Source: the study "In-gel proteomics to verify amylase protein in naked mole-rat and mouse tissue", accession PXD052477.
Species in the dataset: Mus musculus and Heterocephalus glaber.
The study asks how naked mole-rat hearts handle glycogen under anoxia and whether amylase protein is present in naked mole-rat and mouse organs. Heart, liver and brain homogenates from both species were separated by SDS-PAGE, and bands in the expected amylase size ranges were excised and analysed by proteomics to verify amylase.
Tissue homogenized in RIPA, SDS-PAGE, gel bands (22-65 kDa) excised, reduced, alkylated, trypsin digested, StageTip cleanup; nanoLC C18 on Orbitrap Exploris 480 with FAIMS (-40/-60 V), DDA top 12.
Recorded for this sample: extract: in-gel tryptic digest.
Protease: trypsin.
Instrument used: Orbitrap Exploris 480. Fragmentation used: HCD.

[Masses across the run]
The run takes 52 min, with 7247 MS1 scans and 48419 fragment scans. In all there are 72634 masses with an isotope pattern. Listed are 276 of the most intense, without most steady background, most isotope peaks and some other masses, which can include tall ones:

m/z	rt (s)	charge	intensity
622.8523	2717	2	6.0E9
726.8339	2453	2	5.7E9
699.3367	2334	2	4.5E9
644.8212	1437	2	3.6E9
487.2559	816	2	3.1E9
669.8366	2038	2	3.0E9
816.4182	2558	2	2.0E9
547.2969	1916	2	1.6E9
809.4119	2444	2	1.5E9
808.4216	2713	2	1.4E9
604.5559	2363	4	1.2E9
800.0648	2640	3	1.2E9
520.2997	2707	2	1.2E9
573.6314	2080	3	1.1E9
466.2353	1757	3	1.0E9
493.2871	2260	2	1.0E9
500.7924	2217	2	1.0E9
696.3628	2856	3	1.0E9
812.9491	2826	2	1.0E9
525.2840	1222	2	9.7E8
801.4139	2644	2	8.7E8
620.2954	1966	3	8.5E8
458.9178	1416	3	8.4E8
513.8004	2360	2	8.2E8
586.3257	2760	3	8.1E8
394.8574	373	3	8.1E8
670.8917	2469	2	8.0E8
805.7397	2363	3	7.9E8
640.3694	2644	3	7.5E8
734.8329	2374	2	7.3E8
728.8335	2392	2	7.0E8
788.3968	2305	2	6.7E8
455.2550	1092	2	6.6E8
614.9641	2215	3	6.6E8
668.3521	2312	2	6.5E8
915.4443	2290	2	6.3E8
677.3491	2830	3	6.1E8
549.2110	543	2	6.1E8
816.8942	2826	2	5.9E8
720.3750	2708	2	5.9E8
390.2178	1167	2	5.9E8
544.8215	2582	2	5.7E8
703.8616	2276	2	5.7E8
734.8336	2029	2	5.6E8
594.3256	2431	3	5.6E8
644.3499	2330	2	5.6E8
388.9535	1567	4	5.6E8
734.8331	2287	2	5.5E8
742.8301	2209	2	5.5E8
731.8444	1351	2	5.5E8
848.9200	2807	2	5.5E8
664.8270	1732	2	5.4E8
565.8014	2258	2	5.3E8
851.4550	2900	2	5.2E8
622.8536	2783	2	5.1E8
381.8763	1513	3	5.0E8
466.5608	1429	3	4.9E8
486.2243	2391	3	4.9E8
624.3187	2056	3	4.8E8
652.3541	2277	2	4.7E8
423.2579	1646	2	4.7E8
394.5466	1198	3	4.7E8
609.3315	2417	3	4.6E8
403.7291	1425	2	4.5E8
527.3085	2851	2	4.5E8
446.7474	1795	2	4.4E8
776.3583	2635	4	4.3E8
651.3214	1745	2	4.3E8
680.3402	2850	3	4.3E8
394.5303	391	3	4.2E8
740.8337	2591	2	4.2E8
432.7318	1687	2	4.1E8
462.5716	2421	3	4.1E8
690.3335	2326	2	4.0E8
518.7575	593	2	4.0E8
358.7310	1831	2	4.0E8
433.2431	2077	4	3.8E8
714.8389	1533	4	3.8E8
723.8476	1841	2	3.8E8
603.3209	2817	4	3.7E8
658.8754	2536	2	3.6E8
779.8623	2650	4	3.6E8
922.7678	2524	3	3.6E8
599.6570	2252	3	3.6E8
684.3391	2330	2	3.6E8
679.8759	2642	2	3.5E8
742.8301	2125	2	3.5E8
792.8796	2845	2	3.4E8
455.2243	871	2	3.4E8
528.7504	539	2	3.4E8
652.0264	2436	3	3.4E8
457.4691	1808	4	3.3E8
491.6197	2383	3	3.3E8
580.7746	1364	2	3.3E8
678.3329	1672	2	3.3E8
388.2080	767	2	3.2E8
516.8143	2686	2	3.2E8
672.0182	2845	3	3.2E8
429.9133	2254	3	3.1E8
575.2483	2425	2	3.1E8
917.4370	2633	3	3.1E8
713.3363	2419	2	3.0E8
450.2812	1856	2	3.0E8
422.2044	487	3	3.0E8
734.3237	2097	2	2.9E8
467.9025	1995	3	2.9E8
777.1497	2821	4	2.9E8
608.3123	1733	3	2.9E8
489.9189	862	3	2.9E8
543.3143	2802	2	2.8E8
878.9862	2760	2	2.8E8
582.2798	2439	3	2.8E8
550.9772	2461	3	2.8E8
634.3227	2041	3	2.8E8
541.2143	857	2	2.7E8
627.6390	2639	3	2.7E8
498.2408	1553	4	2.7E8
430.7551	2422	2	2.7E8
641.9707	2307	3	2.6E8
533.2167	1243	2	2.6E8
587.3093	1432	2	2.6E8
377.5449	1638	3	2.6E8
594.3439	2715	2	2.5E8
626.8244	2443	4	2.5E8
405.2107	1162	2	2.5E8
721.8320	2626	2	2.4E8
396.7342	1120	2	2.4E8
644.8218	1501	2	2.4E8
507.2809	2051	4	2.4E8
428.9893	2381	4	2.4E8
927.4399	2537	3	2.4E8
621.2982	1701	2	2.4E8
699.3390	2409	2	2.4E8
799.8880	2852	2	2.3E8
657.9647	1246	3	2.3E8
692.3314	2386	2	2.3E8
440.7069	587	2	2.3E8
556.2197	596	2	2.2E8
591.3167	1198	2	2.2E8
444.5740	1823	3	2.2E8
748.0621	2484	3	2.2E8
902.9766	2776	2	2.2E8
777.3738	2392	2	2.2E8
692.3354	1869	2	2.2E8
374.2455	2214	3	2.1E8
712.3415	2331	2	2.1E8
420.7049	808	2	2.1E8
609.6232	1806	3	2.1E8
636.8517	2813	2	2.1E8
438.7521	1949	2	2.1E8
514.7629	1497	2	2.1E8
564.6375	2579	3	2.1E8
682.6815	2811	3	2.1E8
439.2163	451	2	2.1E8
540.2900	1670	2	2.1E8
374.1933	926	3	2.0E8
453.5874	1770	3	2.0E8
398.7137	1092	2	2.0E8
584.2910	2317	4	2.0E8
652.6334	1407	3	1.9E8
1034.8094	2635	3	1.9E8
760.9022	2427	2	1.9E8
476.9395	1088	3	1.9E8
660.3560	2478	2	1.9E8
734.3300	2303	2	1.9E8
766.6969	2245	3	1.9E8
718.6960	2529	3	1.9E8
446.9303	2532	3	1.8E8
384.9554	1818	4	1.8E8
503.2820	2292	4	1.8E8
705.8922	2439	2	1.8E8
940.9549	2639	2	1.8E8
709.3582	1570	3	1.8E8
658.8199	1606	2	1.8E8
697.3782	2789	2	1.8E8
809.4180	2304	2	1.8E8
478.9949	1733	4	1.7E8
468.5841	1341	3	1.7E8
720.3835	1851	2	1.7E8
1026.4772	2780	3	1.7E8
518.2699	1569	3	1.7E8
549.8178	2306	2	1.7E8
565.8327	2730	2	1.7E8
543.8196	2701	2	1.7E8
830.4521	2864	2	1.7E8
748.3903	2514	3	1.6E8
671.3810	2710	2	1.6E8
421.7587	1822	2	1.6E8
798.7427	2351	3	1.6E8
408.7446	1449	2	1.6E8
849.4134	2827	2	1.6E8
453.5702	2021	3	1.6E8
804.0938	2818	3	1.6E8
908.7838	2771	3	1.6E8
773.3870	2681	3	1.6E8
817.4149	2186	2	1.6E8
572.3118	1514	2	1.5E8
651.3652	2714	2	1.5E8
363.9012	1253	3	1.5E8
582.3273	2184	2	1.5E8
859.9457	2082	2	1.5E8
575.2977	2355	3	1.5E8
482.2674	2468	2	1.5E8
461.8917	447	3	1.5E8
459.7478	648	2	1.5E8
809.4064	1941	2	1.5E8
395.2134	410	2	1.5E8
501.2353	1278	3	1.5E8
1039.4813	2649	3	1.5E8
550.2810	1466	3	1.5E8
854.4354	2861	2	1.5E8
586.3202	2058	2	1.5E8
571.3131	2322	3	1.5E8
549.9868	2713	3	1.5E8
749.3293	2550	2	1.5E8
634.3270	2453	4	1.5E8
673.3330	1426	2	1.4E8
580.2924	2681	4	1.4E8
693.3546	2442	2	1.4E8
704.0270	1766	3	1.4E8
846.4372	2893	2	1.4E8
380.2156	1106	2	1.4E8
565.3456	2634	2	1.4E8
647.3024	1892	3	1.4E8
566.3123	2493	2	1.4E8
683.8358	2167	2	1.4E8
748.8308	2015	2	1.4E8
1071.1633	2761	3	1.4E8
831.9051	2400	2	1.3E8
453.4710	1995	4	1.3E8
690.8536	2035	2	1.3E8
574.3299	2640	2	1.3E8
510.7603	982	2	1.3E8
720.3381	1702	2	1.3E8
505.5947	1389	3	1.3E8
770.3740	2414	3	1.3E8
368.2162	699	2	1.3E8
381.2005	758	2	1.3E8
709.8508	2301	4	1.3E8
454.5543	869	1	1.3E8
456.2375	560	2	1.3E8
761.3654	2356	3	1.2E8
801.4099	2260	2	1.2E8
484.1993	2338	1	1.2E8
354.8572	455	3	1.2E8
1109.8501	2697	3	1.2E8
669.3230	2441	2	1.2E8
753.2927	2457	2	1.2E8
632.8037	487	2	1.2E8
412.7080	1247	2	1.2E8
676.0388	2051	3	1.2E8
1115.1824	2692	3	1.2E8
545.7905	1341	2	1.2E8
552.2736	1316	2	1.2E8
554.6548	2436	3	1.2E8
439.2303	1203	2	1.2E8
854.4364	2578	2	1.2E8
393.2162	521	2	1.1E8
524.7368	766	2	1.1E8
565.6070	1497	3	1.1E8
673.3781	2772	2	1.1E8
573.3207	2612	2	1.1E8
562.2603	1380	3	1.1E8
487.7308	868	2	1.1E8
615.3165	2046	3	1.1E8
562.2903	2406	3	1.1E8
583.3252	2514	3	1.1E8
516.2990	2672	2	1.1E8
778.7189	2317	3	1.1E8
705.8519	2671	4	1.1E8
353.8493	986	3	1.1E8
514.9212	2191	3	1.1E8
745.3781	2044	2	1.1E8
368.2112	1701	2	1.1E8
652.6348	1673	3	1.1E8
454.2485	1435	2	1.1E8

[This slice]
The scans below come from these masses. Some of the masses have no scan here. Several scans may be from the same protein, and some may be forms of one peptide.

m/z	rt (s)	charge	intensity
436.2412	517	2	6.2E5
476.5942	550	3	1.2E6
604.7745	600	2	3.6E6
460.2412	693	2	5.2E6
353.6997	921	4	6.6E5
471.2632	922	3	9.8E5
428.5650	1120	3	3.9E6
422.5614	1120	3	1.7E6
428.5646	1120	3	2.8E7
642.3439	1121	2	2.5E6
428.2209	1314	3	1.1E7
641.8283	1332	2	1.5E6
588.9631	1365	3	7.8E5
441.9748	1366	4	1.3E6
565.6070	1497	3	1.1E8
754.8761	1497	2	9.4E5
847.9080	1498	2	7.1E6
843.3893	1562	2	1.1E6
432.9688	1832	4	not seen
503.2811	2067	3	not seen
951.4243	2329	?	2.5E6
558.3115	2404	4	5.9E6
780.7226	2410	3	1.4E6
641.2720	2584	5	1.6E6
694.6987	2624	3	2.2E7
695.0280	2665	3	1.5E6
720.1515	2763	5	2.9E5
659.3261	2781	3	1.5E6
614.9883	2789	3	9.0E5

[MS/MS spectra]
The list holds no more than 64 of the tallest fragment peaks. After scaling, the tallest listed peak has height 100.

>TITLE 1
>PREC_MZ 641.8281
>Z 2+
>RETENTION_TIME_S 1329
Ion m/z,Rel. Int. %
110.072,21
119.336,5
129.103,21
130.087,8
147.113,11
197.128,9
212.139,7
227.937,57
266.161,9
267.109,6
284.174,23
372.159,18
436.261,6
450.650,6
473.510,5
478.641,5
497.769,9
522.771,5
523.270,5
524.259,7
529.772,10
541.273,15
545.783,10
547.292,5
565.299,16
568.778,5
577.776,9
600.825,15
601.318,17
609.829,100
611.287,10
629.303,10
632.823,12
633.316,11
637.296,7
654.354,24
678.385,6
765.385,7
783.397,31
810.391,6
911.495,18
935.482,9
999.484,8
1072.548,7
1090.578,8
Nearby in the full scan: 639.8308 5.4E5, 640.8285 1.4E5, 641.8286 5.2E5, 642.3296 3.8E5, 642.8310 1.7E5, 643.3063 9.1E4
Best hit: (pyro)-QIM(ox)KEIQEHK
Reliability: 0.99
Peaks accounted for: 147.113 -> y1 +K; 284.174 -> y2 +H; 541.273 -> y4 +QE; 654.354 -> y5 +I; 783.397 -> y6 +E; 911.495 -> y7 +K; 529.772 -> y8++ +M(ox); 372.159 -> b3 +(pyro)-QIM(ox); 629.303 -> b5 +KE; 999.484 -> b8 +IQE; 568.778 -> b9++ +H; 129.103 -> y1-H2O; 130.087 -> y1-NH3; 266.161 -> y2-H2O; 523.270 -> y4-H2O; 765.385 -> y6-H2O; 497.769 -> y8-CH4SO++; 565.299 -> b5-CH4SO; 611.287 -> b5-H2O; 678.385 -> b6-CH4SO; 935.482 -> b8-CH4SO; 1072.548 -> b9-CH4SO; 197.128 -> a2; 609.829 -> precursor-CH4SO++; 632.823 -> precursor-H2O++; 633.316 -> precursor-NH3++; 267.109 -> int EH; 110.072 -> imm. H

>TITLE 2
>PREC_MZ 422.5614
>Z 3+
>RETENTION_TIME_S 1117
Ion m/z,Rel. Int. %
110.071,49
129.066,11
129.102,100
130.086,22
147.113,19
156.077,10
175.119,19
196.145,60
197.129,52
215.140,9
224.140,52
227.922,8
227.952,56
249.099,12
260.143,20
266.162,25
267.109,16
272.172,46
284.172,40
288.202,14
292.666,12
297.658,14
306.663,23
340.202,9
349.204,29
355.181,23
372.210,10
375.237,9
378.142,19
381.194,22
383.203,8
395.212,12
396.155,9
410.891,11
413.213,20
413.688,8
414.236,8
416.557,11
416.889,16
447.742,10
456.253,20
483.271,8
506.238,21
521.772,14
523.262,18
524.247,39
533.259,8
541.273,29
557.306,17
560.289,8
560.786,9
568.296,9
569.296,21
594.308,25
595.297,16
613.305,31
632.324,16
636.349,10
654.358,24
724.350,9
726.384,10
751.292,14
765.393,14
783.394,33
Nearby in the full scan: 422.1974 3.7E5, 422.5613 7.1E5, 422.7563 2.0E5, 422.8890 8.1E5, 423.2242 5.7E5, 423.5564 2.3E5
Best hit: none found

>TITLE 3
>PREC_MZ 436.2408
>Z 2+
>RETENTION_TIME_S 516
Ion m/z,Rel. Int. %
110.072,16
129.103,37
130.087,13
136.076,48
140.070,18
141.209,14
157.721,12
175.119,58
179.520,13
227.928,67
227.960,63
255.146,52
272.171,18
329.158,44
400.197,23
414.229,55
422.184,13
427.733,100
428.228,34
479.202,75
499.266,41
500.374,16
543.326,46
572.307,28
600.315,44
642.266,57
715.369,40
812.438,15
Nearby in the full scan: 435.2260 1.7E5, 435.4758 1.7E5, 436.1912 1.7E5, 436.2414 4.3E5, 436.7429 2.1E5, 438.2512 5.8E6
Best hit: RGDAVTPR
Reliability: 0.99
Peaks accounted for: 175.119 -> y1 +R; 272.171 -> y2 +P; 543.326 -> y5 +AVT; 715.369 -> y7 +GD; 329.158 -> b3 +RGD; 400.197 -> b4 +A; 499.266 -> b5 +V; 600.315 -> b6 +T; 255.146 -> y2-NH3; 427.733 -> precursor-NH3++

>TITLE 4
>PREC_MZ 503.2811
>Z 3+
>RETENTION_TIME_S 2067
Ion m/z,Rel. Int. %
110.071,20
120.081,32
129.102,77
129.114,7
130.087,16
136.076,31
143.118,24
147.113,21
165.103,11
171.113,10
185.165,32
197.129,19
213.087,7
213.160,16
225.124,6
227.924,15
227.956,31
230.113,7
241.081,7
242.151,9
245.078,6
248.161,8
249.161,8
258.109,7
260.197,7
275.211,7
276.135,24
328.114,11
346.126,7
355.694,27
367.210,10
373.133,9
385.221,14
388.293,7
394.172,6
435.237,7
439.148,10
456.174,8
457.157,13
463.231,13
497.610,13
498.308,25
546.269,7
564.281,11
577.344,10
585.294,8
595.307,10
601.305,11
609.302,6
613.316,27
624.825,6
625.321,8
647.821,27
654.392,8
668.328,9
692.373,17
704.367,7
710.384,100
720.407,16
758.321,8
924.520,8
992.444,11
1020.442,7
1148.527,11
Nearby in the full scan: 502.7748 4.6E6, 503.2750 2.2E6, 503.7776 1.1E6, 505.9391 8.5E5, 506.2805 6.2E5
Best hit: (pyro)-QIMKEIQEHKIK
Reliability: 0.90
Peaks accounted for: 147.113 -> y1 +K; 260.197 -> y2 +I; 388.293 -> y3 +K; 654.392 -> y5 +EH; 225.124 -> b2 +(pyro)-QI; 624.825 -> b10++; 129.102 -> y1-H2O; 130.087 -> y1-NH3; 197.129 -> a2; 497.610 -> precursor-NH3+++; 110.071 -> imm. H; 625.321 -> b10++ isotope
Probably mixed in: VLQEDTLPDLHTK/3 at m/z 503.60, with 213.160 -> b2; 248.161 -> y2; 385.221 -> y3; 498.308 -> y4; 710.384 -> y6; 924.520 -> y8

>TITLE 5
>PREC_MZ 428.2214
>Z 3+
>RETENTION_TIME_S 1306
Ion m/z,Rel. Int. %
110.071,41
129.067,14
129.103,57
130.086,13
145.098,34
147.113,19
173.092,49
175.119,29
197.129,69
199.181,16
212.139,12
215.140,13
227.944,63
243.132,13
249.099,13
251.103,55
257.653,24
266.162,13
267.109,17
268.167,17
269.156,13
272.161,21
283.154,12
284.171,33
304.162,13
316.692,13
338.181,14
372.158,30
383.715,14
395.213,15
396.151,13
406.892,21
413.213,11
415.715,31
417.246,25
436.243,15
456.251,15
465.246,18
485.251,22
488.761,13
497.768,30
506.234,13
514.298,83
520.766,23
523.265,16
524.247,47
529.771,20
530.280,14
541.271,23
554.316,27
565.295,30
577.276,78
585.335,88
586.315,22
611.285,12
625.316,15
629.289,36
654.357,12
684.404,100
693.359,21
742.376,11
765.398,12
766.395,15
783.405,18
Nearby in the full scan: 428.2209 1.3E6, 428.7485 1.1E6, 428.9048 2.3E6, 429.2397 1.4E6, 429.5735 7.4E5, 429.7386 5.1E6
The same neutral mass as scan 1, at another charge and at about the same time. Recurring here: that scan's b3, b5, y1, y2, y4, y5, y6 and y8++.
Best hit: (pyro)-QIM(ox)KEIQEHK
Reliability: 0.99
Peaks accounted for: 147.113 -> y1 +K; 284.171 -> y2 +H; 413.213 -> y3 +E; 541.271 -> y4 +Q; 654.357 -> y5 +I; 783.405 -> y6 +E; 456.251 -> y7++ +K; 529.771 -> y8++ +M(ox); 586.315 -> y9++ +I; 372.158 -> b3 +(pyro)-QIM(ox); 629.289 -> b5 +KE; 742.376 -> b6 +I; 129.103 -> y1-H2O; 130.086 -> y1-NH3; 266.162 -> y2-H2O; 523.265 -> y4-H2O; 524.247 -> y4-NH3; 765.398 -> y6-H2O; 497.768 -> y8-CH4SO++; 520.766 -> y8-H2O++; 565.295 -> b5-CH4SO; 611.285 -> b5-H2O; 197.129 -> a2; 110.071 -> imm. H

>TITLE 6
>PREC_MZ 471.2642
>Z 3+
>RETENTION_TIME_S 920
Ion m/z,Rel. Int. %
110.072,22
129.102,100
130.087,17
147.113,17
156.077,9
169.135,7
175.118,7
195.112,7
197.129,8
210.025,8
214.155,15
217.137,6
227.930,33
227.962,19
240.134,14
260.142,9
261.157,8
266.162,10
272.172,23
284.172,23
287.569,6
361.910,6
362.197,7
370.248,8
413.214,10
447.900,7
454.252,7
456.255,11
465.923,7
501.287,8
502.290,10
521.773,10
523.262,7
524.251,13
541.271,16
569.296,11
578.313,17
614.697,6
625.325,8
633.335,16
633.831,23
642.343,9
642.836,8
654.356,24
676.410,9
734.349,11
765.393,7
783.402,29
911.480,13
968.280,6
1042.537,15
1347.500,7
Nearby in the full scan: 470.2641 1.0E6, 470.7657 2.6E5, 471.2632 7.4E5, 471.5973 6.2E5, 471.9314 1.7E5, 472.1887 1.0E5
Against scan 5, this peptide measures about 129.13 Da heavier. The peaks in common include scan 5's y1, y2, y3, y4, y5, y6 and y7++. Moved by the same mass: that scan's b3 to 501.287 (b4 here).
Best hit: KQIMKEIQEHK
Reliability: 0.99
Peaks accounted for: 147.113 -> y1 +K; 284.172 -> y2 +H; 413.214 -> y3 +E; 541.271 -> y4 +Q; 654.356 -> y5 +I; 783.402 -> y6 +E; 456.255 -> y7++ +K; 1042.537 -> y8 +M; 521.773 -> y8++; 578.313 -> y9++ +I; 642.343 -> y10++ +Q; 370.248 -> b3 +KQI; 501.287 -> b4 +M; 633.335 -> b10++; 129.102 -> y1-H2O; 130.087 -> y1-NH3; 266.162 -> y2-H2O; 523.262 -> y4-H2O; 524.251 -> y4-NH3; 765.393 -> y6-H2O; 633.831 -> y10-NH3++; 240.134 -> b2-NH3; 260.142 -> int MK; 110.072 -> imm. H

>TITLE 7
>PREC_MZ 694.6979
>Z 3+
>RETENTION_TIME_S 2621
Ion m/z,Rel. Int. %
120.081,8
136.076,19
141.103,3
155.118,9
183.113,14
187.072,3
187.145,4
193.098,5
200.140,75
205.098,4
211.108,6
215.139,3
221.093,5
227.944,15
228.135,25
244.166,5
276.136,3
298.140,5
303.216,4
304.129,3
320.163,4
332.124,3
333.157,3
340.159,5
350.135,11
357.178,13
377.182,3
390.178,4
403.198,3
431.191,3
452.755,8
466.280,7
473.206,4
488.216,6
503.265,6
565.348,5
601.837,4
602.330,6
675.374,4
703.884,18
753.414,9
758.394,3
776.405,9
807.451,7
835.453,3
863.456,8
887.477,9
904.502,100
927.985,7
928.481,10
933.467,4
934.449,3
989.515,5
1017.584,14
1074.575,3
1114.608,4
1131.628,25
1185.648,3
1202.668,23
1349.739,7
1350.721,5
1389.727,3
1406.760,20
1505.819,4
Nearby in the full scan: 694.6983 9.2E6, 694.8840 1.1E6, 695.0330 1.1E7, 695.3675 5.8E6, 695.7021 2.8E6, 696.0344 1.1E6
Best hit: NLEGYVGFANLPNQVYRK
Reliability: 0.99
Peaks accounted for: 303.216 -> y2 +RK; 466.280 -> y3 +Y; 565.348 -> y4 +V; 807.451 -> y6 +NQ; 904.502 -> y7 +P; 452.755 -> y7++; 1017.584 -> y8 +L; 1131.628 -> y9 +N; 1202.668 -> y10 +A; 601.837 -> y10++; 1349.739 -> y11 +F; 675.374 -> y11++; 1406.760 -> y12 +G; 703.884 -> y12++; 1505.819 -> y13 +V; 753.414 -> y13++; 863.456 -> y15++ +GY; 927.985 -> y16++ +E; 228.135 -> b2 +NL; 357.178 -> b3 +E; 887.477 -> y7-NH3; 1114.608 -> y9-NH3; 1185.648 -> y10-NH3; 1389.727 -> y12-NH3; 211.108 -> b2-NH3; 200.140 -> a2; 187.072 -> int EG; 193.098 -> int GY-CO; 205.098 -> int GF; 221.093 -> int GY; 276.136 -> int GFA; 320.163 -> int GYV; 332.124 -> int EGY-H2O; 333.157 -> int FAN; 350.135 -> int EGY; 377.182 -> int GYVG; 390.178 -> int GFAN; 758.394 -> int PNQVYR; 120.081 -> imm. F; 136.076 -> imm. Y; 928.481 -> y16++ isotope

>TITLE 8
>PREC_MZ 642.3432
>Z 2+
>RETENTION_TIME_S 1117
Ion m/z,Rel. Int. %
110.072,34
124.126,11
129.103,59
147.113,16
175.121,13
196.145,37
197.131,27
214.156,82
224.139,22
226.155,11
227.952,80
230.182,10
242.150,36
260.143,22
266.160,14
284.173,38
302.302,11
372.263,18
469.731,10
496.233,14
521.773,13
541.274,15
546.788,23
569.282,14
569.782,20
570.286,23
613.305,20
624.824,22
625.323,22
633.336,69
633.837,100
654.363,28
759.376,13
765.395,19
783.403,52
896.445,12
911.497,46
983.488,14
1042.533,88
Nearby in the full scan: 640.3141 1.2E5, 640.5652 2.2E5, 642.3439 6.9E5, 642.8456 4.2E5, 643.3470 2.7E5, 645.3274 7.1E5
Against scan 6, this peptide measures about 128.10 Da lighter. Shared peaks include that scan's y1, y2, y4, y5, y6, y8 and y8++. Moved by the same mass: that scan's b3 to 242.150 (b2 here).
Best hit: QIMKEIQEHK
Reliability: 0.99
Peaks accounted for: 147.113 -> y1 +K; 284.173 -> y2 +H; 541.274 -> y4 +QE; 654.363 -> y5 +I; 783.403 -> y6 +E; 911.497 -> y7 +K; 1042.533 -> y8 +M; 521.773 -> y8++; 242.150 -> b2 +QI; 129.103 -> y1-H2O; 266.160 -> y2-H2O; 765.395 -> y6-H2O; 224.139 -> b2-H2O; 613.305 -> b5-NH3; 983.488 -> b8-NH3; 214.156 -> a2; 633.336 -> precursor-H2O++; 633.837 -> precursor-NH3++; 260.143 -> int MK; 110.072 -> imm. H

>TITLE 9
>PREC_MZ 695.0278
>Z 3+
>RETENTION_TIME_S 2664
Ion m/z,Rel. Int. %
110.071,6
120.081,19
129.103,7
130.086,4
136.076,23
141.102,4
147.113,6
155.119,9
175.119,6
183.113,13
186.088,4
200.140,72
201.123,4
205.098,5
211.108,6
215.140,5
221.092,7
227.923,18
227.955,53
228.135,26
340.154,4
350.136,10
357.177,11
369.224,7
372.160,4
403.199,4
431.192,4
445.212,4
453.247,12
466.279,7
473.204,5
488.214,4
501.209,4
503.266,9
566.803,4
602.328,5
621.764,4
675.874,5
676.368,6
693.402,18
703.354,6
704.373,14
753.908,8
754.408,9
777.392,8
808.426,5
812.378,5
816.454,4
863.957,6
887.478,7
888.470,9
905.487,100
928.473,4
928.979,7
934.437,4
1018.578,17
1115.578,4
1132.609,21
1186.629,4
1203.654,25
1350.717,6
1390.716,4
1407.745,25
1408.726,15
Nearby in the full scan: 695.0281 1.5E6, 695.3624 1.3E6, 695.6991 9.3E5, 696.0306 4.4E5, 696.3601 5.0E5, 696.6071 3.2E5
Compared with scan 7, this peptide measures about 0.99 Da heavier. The peaks in common include that scan's b2, b3 and y3. Shifted by that mass, divided by the ion's charge: that scan's y6 to 808.426, y7 to 905.487, y7++ to 453.247, y8 to 1018.578, y9 to 1132.609.
Best hit: NLEGYVGFANLPN(deam)QVYRK
Reliability: 0.95
Peaks accounted for: 147.113 -> y1 +K; 466.279 -> y3 +YR; 693.402 -> y5 +QV; 808.426 -> y6 +N(deam); 905.487 -> y7 +P; 453.247 -> y7++; 1018.578 -> y8 +L; 1132.609 -> y9 +N; 566.803 -> y9++; 1203.654 -> y10 +A; 602.328 -> y10++; 1350.717 -> y11 +F; 1407.745 -> y12 +G; 704.373 -> y12++; 753.908 -> y13++ +V; 863.957 -> y15++ +GY; 928.473 -> y16++ +E; 228.135 -> b2 +NL; 357.177 -> b3 +E; 129.103 -> y1-H2O; 130.086 -> y1-NH3; 888.470 -> y7-NH3; 1115.578 -> y9-NH3; 1186.629 -> y10-NH3; 1390.716 -> y12-NH3; 211.108 -> b2-NH3; 340.154 -> b3-NH3; 934.437 -> b9-NH3; 200.140 -> a2; 186.088 -> int AN; 205.098 -> int GF; 221.092 -> int GY; 350.136 -> int EGY; 120.081 -> imm. F; 136.076 -> imm. Y; 754.408 -> y13++ isotope; 928.979 -> y16++ isotope

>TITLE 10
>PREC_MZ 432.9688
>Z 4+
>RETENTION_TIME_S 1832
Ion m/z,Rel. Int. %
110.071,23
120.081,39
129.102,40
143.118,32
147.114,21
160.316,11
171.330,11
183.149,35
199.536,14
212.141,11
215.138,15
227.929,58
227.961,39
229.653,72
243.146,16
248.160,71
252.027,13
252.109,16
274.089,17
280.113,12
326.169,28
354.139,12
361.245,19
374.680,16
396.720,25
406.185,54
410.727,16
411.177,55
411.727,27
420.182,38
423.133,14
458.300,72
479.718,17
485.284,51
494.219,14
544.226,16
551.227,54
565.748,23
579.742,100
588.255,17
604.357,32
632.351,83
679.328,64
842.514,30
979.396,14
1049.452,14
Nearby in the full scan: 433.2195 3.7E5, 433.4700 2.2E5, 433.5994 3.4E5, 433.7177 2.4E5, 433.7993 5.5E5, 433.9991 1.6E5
Best hit: AANREHC(cam)FDGIPITK
Reliability: 0.99
Peaks accounted for: 147.114 -> y1 +K; 248.160 -> y2 +T; 361.245 -> y3 +I; 458.300 -> y4 +P; 229.653 -> y4++; 679.328 -> b6; 420.182 -> b7++ +C(cam); 551.227 -> b9++ +FD; 579.742 -> b10++ +G; 129.102 -> y1-H2O; 411.177 -> b7-H2O++; 215.138 -> int IT; 423.133 -> int C(cam)FD; 110.071 -> imm. H; 120.081 -> imm. F

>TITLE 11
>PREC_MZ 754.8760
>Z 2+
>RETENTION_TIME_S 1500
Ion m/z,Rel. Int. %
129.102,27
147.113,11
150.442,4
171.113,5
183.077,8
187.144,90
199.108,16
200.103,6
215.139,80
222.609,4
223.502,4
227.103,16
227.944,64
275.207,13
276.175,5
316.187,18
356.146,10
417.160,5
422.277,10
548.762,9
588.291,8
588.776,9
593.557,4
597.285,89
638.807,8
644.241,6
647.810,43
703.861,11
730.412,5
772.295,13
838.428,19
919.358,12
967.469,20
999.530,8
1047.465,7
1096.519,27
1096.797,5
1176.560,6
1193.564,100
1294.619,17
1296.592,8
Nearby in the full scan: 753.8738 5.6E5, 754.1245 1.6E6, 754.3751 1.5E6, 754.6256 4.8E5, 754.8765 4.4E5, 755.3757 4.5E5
Best hit: TLTPEEC(cam)QQFKK
Reliability: 0.99
Peaks accounted for: 147.113 -> y1 +K; 275.207 -> y2 +K; 422.277 -> y3 +F; 838.428 -> y6 +C(cam)QQ; 967.469 -> y7 +E; 1096.519 -> y8 +E; 548.762 -> y8++; 1193.564 -> y9 +P; 597.285 -> y9++; 1294.619 -> y10 +T; 647.810 -> y10++; 215.139 -> b2 +TL; 316.187 -> b3 +T; 129.102 -> y1-H2O; 588.776 -> y9-NH3++; 638.807 -> y10-H2O++; 187.144 -> a2; 171.113 -> int TP-CO; 199.108 -> int TP; 227.103 -> int PE; 356.146 -> int PEE; 772.295 -> int PEEC(cam)QQ

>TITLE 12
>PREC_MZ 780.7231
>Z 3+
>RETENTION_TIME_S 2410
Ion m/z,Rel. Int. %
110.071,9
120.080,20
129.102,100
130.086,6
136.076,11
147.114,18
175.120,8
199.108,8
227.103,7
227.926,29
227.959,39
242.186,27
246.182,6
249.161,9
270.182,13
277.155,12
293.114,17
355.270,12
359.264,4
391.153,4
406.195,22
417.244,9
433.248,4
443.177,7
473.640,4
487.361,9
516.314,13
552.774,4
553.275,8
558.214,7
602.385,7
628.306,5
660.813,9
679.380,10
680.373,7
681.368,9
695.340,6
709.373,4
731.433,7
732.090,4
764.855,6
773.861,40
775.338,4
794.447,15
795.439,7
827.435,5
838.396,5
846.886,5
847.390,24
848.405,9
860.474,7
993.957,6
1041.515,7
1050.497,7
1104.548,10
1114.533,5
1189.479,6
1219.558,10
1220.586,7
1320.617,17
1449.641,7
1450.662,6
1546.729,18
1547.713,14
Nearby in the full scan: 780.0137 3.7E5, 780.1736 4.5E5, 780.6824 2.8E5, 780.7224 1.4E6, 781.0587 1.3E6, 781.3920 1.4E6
Best hit: IKIYEFPETDDEEEN(deam)KLVK
Reliability: 0.99
Peaks accounted for: 147.114 -> y1 +K; 246.182 -> y2 +V; 359.264 -> y3 +L; 487.361 -> y4 +K; 602.385 -> y5 +N(deam); 731.433 -> y6 +E; 860.474 -> y7 +E; 1104.548 -> y9 +DE; 552.774 -> y9++; 1219.558 -> y10 +D; 1320.617 -> y11 +T; 660.813 -> y11++; 1449.641 -> y12 +E; 1546.729 -> y13 +P; 773.861 -> y13++; 847.390 -> y14++ +F; 242.186 -> b2 +IK; 355.270 -> b3 +I; 794.447 -> b6 +YEF; 129.102 -> y1-H2O; 130.086 -> y1-NH3; 764.855 -> y13-H2O++; 838.396 -> y14-H2O++; 406.195 -> int IYE; 443.177 -> int PETD; 120.080 -> imm. F; 136.076 -> imm. Y

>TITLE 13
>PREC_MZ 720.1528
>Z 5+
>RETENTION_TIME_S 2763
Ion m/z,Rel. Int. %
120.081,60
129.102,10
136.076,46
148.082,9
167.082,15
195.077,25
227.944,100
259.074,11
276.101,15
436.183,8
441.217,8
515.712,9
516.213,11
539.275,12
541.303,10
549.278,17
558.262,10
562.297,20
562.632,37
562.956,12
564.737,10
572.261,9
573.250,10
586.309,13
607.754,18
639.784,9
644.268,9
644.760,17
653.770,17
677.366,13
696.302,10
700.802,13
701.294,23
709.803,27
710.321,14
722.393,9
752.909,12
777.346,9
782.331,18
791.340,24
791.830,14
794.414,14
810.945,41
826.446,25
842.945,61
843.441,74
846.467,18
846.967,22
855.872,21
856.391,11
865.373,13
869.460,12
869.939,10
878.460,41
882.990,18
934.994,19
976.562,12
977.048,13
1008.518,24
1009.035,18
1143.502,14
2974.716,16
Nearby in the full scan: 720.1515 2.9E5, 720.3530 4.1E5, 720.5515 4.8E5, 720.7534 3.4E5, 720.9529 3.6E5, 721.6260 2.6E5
Best hit: QM(ox)PDNRVQC(cam)C(cam)LYFIAPSGHGLKPLDIEFM(ox)K
Reliability: 0.90
Peaks accounted for: 441.217 -> y3 +FM(ox)K; 1008.518 -> y8; 722.393 -> y12++; 794.414 -> y14++ +SG; 842.945 -> y15++ +P; 562.297 -> y15+++; 878.460 -> y16++ +A; 934.994 -> y17++ +I; 276.101 -> b2 +QM(ox); 573.250 -> b9++; 709.803 -> b11++ +C(cam)L; 791.340 -> b12++ +Y; 129.102 -> y1-H2O; 810.945 -> y15-CH4SO++; 869.460 -> y16-H2O++; 869.939 -> y16-NH3++; 259.074 -> b2-NH3; 564.737 -> b9-NH3++; 700.802 -> b11-H2O++; 701.294 -> b11-NH3++; 782.331 -> b12-H2O++; 855.872 -> b13-H2O++; 549.278 -> int PSGHGL; 120.081 -> imm. F; 136.076 -> imm. Y; 562.632 -> y15+++ isotope; 843.441 -> y15++ isotope

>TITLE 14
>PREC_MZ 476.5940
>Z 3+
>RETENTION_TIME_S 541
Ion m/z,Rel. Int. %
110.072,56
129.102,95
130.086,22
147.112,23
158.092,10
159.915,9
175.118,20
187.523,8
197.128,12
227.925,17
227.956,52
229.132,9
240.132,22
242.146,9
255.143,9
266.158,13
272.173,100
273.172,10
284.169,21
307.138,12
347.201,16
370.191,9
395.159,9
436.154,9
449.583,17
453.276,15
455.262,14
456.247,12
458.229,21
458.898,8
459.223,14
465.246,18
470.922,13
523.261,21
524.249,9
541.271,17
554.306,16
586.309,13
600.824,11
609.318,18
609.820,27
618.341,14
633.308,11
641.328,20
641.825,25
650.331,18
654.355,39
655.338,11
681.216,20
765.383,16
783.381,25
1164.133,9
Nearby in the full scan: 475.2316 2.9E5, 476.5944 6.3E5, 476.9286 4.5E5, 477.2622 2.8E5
Compared with scan 6, the neutral mass is about 15.99 Da heavier. The peaks in common include scan 6's y1, y2, y4, y5 and y7++. Shifted by that mass, divided by the ion's charge: scan 6's b10++ to 641.328, y9++ to 586.309, y10++ to 650.331.
Best hit: KQIM(ox)KEIQEHK
Reliability: 0.99
Peaks accounted for: 147.112 -> y1 +K; 284.169 -> y2 +H; 541.271 -> y4 +QE; 654.355 -> y5 +I; 783.381 -> y6 +E; 456.247 -> y7++ +K; 586.309 -> y9++ +IM(ox); 650.331 -> y10++ +Q; 641.328 -> b10++; 129.102 -> y1-H2O; 130.086 -> y1-NH3; 266.158 -> y2-H2O; 523.261 -> y4-H2O; 524.249 -> y4-NH3; 765.383 -> y6-H2O; 554.306 -> y9-CH4SO++; 641.825 -> y10-NH3++; 240.132 -> b2-NH3; 453.276 -> b4-CH4SO; 455.262 -> precursor-CH4SO+++; 470.922 -> precursor-NH3+++; 110.072 -> imm. H

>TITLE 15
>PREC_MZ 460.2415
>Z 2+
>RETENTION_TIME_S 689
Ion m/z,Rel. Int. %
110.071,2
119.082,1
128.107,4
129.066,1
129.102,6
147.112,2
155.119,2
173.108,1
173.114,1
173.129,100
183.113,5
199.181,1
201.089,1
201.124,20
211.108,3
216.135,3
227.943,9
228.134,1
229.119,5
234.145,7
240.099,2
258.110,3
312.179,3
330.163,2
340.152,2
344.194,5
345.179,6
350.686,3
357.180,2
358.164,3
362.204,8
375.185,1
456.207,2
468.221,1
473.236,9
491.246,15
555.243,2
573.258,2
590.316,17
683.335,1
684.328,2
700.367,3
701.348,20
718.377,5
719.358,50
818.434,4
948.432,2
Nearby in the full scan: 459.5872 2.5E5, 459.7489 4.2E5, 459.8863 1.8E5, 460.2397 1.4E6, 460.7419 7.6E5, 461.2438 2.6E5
Best hit: TVQ(deam)VEQSK
Reliability: 0.99
Peaks accounted for: 147.112 -> y1 +K; 234.145 -> y2 +S; 362.204 -> y3 +Q; 491.246 -> y4 +E; 590.316 -> y5 +V; 719.358 -> y6 +Q(deam); 818.434 -> y7 +V; 201.124 -> b2 +TV; 330.163 -> b3 +Q(deam); 129.102 -> y1-H2O; 216.135 -> y2-H2O; 344.194 -> y3-H2O; 345.179 -> y3-NH3; 473.236 -> y4-H2O; 701.348 -> y6-H2O; 183.113 -> b2-H2O; 173.129 -> a2; 229.119 -> int VQ(deam); 240.099 -> int EQ-H2O; 258.110 -> int EQ; 340.152 -> int Q(deam)VE-H2O; 357.180 -> int VEQ; 358.164 -> int Q(deam)VE

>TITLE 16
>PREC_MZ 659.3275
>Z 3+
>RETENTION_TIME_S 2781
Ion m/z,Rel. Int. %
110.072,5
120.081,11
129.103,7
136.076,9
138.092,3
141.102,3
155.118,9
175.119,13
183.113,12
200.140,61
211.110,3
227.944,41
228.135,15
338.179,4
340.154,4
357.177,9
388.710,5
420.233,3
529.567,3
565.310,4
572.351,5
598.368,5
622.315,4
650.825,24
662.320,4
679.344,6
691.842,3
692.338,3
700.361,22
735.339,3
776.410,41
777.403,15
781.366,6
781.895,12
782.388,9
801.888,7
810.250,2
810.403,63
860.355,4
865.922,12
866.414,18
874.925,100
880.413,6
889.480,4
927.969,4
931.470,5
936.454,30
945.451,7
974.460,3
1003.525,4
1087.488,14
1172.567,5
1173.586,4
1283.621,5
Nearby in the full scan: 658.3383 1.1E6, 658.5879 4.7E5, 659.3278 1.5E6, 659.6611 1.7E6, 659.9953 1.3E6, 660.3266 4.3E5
Best hit: unknown

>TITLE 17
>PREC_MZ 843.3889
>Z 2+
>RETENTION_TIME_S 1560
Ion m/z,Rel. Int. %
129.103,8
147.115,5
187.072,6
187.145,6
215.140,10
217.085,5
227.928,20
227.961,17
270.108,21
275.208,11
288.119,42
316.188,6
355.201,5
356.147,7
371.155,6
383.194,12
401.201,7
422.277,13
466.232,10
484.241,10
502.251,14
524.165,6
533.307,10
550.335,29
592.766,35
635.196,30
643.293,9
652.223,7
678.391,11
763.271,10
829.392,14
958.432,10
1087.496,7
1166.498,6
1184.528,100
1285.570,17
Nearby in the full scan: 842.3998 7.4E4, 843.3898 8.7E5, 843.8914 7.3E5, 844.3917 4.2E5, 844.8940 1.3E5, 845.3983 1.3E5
Relative to scan 11, this peptide measures about 177.03 Da heavier. The peaks in common include scan 11's y1, y2 and y3.
Best hit: ADTLTPEEC(triox)QQFKK
Reliability: 0.90
Peaks accounted for: 147.115 -> y1 +K; 275.208 -> y2 +K; 422.277 -> y3 +F; 550.335 -> y4 +Q; 678.391 -> y5 +Q; 829.392 -> y6 +C(triox); 958.432 -> y7 +E; 1184.528 -> y9 +PE; 592.766 -> y9++; 1285.570 -> y10 +T; 643.293 -> y10++; 187.072 -> b2 +AD; 288.119 -> b3 +T; 401.201 -> b4 +L; 502.251 -> b5 +T; 129.103 -> y1-H2O; 533.307 -> y4-NH3; 270.108 -> b3-H2O; 383.194 -> b4-H2O; 484.241 -> b5-H2O; 187.145 -> int TL-CO; 215.140 -> int TL; 316.188 -> int TLT; 356.147 -> int PEE; 635.196 -> int PEEC(triox)Q

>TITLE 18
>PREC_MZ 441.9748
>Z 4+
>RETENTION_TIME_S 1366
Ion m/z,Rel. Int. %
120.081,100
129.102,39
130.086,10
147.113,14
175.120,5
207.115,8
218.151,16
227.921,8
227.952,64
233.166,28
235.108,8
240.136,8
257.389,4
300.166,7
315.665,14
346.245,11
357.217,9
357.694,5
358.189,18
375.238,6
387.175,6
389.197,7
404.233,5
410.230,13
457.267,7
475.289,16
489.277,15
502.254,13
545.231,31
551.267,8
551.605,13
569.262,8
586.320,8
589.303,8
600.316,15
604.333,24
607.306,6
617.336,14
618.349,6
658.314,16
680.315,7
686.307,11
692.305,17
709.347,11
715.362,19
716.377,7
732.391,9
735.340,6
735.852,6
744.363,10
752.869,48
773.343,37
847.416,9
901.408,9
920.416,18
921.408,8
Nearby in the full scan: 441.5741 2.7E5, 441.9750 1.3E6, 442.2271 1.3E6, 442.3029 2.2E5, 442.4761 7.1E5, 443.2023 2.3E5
Best hit: IFSGREDLDQEEKAK
Reliability: 0.99
Peaks accounted for: 147.113 -> y1 +K; 218.151 -> y2 +A; 346.245 -> y3 +K; 475.289 -> y4 +E; 604.333 -> y5 +E; 732.391 -> y6 +Q; 847.416 -> y7 +D; 709.347 -> y12++; 752.869 -> y13++ +S; 551.267 -> y14+++ +F; 129.102 -> y1-H2O; 130.086 -> y1-NH3; 586.320 -> y5-H2O; 715.362 -> y6-NH3; 357.694 -> y6-H2O++; 358.189 -> y6-NH3++; 233.166 -> a2; 207.115 -> int FS-CO; 235.108 -> int FS; 120.081 -> imm. F; 551.605 -> y14+++ isotope

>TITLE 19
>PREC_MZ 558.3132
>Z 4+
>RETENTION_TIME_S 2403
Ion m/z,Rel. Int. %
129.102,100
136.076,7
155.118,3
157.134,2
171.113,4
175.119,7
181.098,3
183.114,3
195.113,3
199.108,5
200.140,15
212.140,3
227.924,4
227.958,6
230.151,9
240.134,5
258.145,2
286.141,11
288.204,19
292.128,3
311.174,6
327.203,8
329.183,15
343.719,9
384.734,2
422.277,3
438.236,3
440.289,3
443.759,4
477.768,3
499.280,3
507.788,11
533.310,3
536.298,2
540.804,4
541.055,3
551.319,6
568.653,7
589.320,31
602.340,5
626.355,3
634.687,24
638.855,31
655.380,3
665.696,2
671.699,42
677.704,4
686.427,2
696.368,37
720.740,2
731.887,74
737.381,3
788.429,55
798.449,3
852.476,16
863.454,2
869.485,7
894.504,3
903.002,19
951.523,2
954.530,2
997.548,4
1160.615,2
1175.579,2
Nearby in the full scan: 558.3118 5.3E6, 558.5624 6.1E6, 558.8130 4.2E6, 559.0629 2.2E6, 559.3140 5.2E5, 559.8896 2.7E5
Best hit: no reliable match

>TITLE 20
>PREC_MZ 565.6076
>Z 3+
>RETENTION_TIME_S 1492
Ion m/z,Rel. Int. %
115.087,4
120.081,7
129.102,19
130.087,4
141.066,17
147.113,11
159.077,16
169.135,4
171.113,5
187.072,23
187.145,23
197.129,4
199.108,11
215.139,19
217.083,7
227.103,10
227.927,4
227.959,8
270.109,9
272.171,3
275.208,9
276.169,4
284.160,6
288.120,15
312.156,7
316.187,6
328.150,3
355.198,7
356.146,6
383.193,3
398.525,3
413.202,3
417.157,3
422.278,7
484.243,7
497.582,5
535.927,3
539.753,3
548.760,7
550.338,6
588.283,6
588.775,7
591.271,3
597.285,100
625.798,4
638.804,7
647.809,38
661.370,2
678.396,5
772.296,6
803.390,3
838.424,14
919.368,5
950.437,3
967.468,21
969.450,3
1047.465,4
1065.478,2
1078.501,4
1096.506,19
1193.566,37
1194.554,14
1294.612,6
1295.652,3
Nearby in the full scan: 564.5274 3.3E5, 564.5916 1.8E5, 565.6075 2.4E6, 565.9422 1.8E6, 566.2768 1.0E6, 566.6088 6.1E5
Compared with scan 17, the neutral mass is about 9.04 Da heavier. The peaks in common include scan 17's b2, b3, y1, y2, y3, y4 and y5. Shifted by that mass, divided by the ion's charge: scan 17's y6 to 838.424, y7 to 967.468, y9 to 1193.566, y9++ to 597.285, y10 to 1294.612.
Best hit: ADTLTPEEC(cam)QQFKK
Reliability: 0.99
Peaks accounted for: 147.113 -> y1 +K; 275.208 -> y2 +K; 422.278 -> y3 +F; 550.338 -> y4 +Q; 678.396 -> y5 +Q; 838.424 -> y6 +C(cam); 967.468 -> y7 +E; 484.243 -> y7++; 1096.506 -> y8 +E; 548.760 -> y8++; 1193.566 -> y9 +P; 597.285 -> y9++; 1294.612 -> y10 +T; 647.809 -> y10++; 187.072 -> b2 +AD; 288.120 -> b3 +T; 129.102 -> y1-H2O; 130.087 -> y1-NH3; 661.370 -> y5-NH3; 950.437 -> y7-NH3; 1078.501 -> y8-H2O; 539.753 -> y8-H2O++; 588.283 -> y9-H2O++; 588.775 -> y9-NH3++; 638.804 -> y10-H2O++; 803.390 -> y13-H2O++; 270.109 -> b3-H2O; 383.193 -> b4-H2O; 159.077 -> a2; 171.113 -> int TP-CO; 187.145 -> int TL-CO; 197.129 -> int TL-H2O; 199.108 -> int TP; 215.139 -> int TL; 217.083 -> int DT; 227.103 -> int PE; 276.169 -> int FK; 316.187 -> int TLT; 328.150 -> int TPE; 356.146 -> int PEE; 417.157 -> int C(cam)QQ; 772.296 -> int PEEC(cam)QQ; 120.081 -> imm. F

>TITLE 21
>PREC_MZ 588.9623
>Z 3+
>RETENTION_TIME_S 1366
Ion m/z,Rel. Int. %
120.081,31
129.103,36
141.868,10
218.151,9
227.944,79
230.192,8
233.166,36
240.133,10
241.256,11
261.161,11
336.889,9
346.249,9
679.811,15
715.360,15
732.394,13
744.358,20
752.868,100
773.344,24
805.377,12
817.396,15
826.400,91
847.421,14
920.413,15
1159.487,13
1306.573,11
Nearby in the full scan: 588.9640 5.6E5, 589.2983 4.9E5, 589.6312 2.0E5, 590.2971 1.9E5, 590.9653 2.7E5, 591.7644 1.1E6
The same neutral mass as scan 18, in a different charge state and at about the same time. Recurring here: scan 18's y2, y3, y6, y7 and y13++.
Best hit: IFSGREDLDQEEKAK
Reliability: 0.99
Peaks accounted for: 218.151 -> y2 +AK; 346.249 -> y3 +K; 732.394 -> y6 +QEE; 847.421 -> y7 +D; 752.868 -> y13++; 826.400 -> y14++ +F; 261.161 -> b2 +IF; 805.377 -> b7; 129.103 -> y1-H2O; 715.360 -> y6-NH3; 744.358 -> y13-NH3++; 817.396 -> y14-H2O++; 233.166 -> a2; 120.081 -> imm. F

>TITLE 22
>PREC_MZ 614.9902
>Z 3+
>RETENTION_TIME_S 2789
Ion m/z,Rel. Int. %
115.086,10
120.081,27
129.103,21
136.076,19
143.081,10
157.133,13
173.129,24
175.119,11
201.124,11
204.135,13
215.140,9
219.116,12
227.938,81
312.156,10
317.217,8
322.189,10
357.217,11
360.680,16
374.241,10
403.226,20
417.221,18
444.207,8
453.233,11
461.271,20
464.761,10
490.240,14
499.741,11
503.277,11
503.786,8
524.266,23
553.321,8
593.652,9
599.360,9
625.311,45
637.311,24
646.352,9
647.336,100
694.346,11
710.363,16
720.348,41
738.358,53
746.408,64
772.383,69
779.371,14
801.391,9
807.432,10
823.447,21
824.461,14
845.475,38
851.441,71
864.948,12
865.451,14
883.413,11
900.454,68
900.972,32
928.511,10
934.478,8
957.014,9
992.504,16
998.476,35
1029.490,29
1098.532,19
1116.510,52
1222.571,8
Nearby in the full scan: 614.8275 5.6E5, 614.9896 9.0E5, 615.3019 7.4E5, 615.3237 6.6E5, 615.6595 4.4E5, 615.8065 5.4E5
Best hit: RGFEFTLM(ox)VVGESGLGK
Reliability: 0.90
Peaks accounted for: 204.135 -> y2 +GK; 317.217 -> y3 +L; 374.241 -> y4 +G; 461.271 -> y5 +S; 647.336 -> y7 +GE; 746.408 -> y8 +V; 845.475 -> y9 +V; 992.504 -> y10 +M(ox); 490.240 -> b4; 637.311 -> b5 +F; 738.358 -> b6 +T; 851.441 -> b7 +L; 998.476 -> b8 +M(ox); 499.741 -> b8++; 129.103 -> y1-H2O; 357.217 -> y4-NH3; 928.511 -> y10-CH4SO; 720.348 -> b6-H2O; 360.680 -> b6-H2O++; 417.221 -> b7-H2O++; 934.478 -> b8-CH4SO; 710.363 -> a6; 823.447 -> a7; 593.652 -> precursor-CH4SO+++; 215.140 -> int TL; 120.081 -> imm. F

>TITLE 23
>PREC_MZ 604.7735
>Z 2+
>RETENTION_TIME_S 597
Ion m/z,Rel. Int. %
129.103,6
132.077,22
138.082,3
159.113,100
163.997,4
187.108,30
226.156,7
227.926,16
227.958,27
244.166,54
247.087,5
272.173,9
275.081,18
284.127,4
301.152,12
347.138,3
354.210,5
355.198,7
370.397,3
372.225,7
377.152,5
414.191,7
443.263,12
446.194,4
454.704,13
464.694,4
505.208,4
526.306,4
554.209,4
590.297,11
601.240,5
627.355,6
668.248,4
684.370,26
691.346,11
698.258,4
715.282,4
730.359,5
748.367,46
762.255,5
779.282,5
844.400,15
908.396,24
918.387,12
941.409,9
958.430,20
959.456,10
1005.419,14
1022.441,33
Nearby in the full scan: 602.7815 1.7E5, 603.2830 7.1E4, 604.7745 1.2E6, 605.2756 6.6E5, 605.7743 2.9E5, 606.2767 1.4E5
Best hit: SVNC(cam)GTM(ox)AQPK
Reliability: 0.99
Peaks accounted for: 244.166 -> y2 +PK; 372.225 -> y3 +Q; 443.263 -> y4 +A; 590.297 -> y5 +M(ox); 691.346 -> y6 +T; 748.367 -> y7 +G; 908.396 -> y8 +C(cam); 454.704 -> y8++; 1022.441 -> y9 +N; 187.108 -> b2 +SV; 301.152 -> b3 +N; 129.103 -> y1-H2O; 226.156 -> y2-H2O; 355.198 -> y3-NH3; 684.370 -> y7-CH4SO; 730.359 -> y7-H2O; 844.400 -> y8-CH4SO; 446.194 -> y8-NH3++; 1005.419 -> y9-NH3; 284.127 -> b3-NH3; 601.240 -> b6-H2O; 159.113 -> a2; 247.087 -> int NC(cam)-CO; 275.081 -> int NC(cam); 347.138 -> int M(ox)AQ; 377.152 -> int GTM(ox)A

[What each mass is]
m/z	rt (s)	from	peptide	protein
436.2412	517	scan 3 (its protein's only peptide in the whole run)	RGDAVTPR	UPF0489 protein C5orf22 homolog (Q8BGC1) (rests on one peptide)
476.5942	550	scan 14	KQIM(ox)KEIQEHK	Septin7
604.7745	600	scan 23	SVNC(cam)GTM(ox)AQPK	Septin7
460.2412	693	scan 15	TVQ(deam)VEQSK	Septin7
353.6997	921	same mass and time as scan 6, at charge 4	KQIMKEIQEHK	Septin7
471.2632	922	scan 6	KQIMKEIQEHK	Septin7
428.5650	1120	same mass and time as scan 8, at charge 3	QIMKEIQEHK	Septin7
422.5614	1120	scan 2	no label	-
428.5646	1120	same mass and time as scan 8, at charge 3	QIMKEIQEHK	Septin7
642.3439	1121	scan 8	QIMKEIQEHK	Septin7
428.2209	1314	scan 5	(pyro)-QIM(ox)KEIQEHK	Septin7
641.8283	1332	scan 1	(pyro)-QIM(ox)KEIQEHK	Septin7
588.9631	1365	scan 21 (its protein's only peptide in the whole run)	IFSGREDLDQEEKAK	Uncharacterized protein KIAA0513 homolog isoform X2 (G5BJF5) (rests on one peptide)
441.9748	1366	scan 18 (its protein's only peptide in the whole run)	IFSGREDLDQEEKAK	Uncharacterized protein KIAA0513 homolog isoform X2 (G5BJF5) (rests on one peptide)
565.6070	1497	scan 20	ADTLTPEEC(cam)QQFKK	Septin7
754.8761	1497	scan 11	TLTPEEC(cam)QQFKK	Septin7
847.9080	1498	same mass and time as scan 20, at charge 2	ADTLTPEEC(cam)QQFKK	Septin7
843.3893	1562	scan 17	ADTLTPEEC(triox)QQFKK	Septin7
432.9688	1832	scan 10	AANREHC(cam)FDGIPITK	Coro2b
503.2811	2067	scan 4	(pyro)-QIMKEIQEHKIK	Septin7
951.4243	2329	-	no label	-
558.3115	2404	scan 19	no label	-
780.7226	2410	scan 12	IKIYEFPETDDEEEN(deam)KLVK	Septin7
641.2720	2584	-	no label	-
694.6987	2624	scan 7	NLEGYVGFANLPNQVYRK	Septin7
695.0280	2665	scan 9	NLEGYVGFANLPN(deam)QVYRK	Septin7
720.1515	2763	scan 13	QM(ox)PDNRVQC(cam)C(cam)LYFIAPSGHGLKPLDIEFM(ox)K	Septin7
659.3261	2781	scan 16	no label	-
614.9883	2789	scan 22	RGFEFTLM(ox)VVGESGLGK	Septin7

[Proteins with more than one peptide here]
- Scans 1, 4, 5, 6, 7, 8, 9, 11, 12, 13, 14, 15, 17, 20, 22 and 23: 11 peptides of Septin-7 (Septin7, O55131, Mus musculus). These scans cover residues 14-42, 46-62, 89-96, 151-180 and 195-237 of its 436 residues.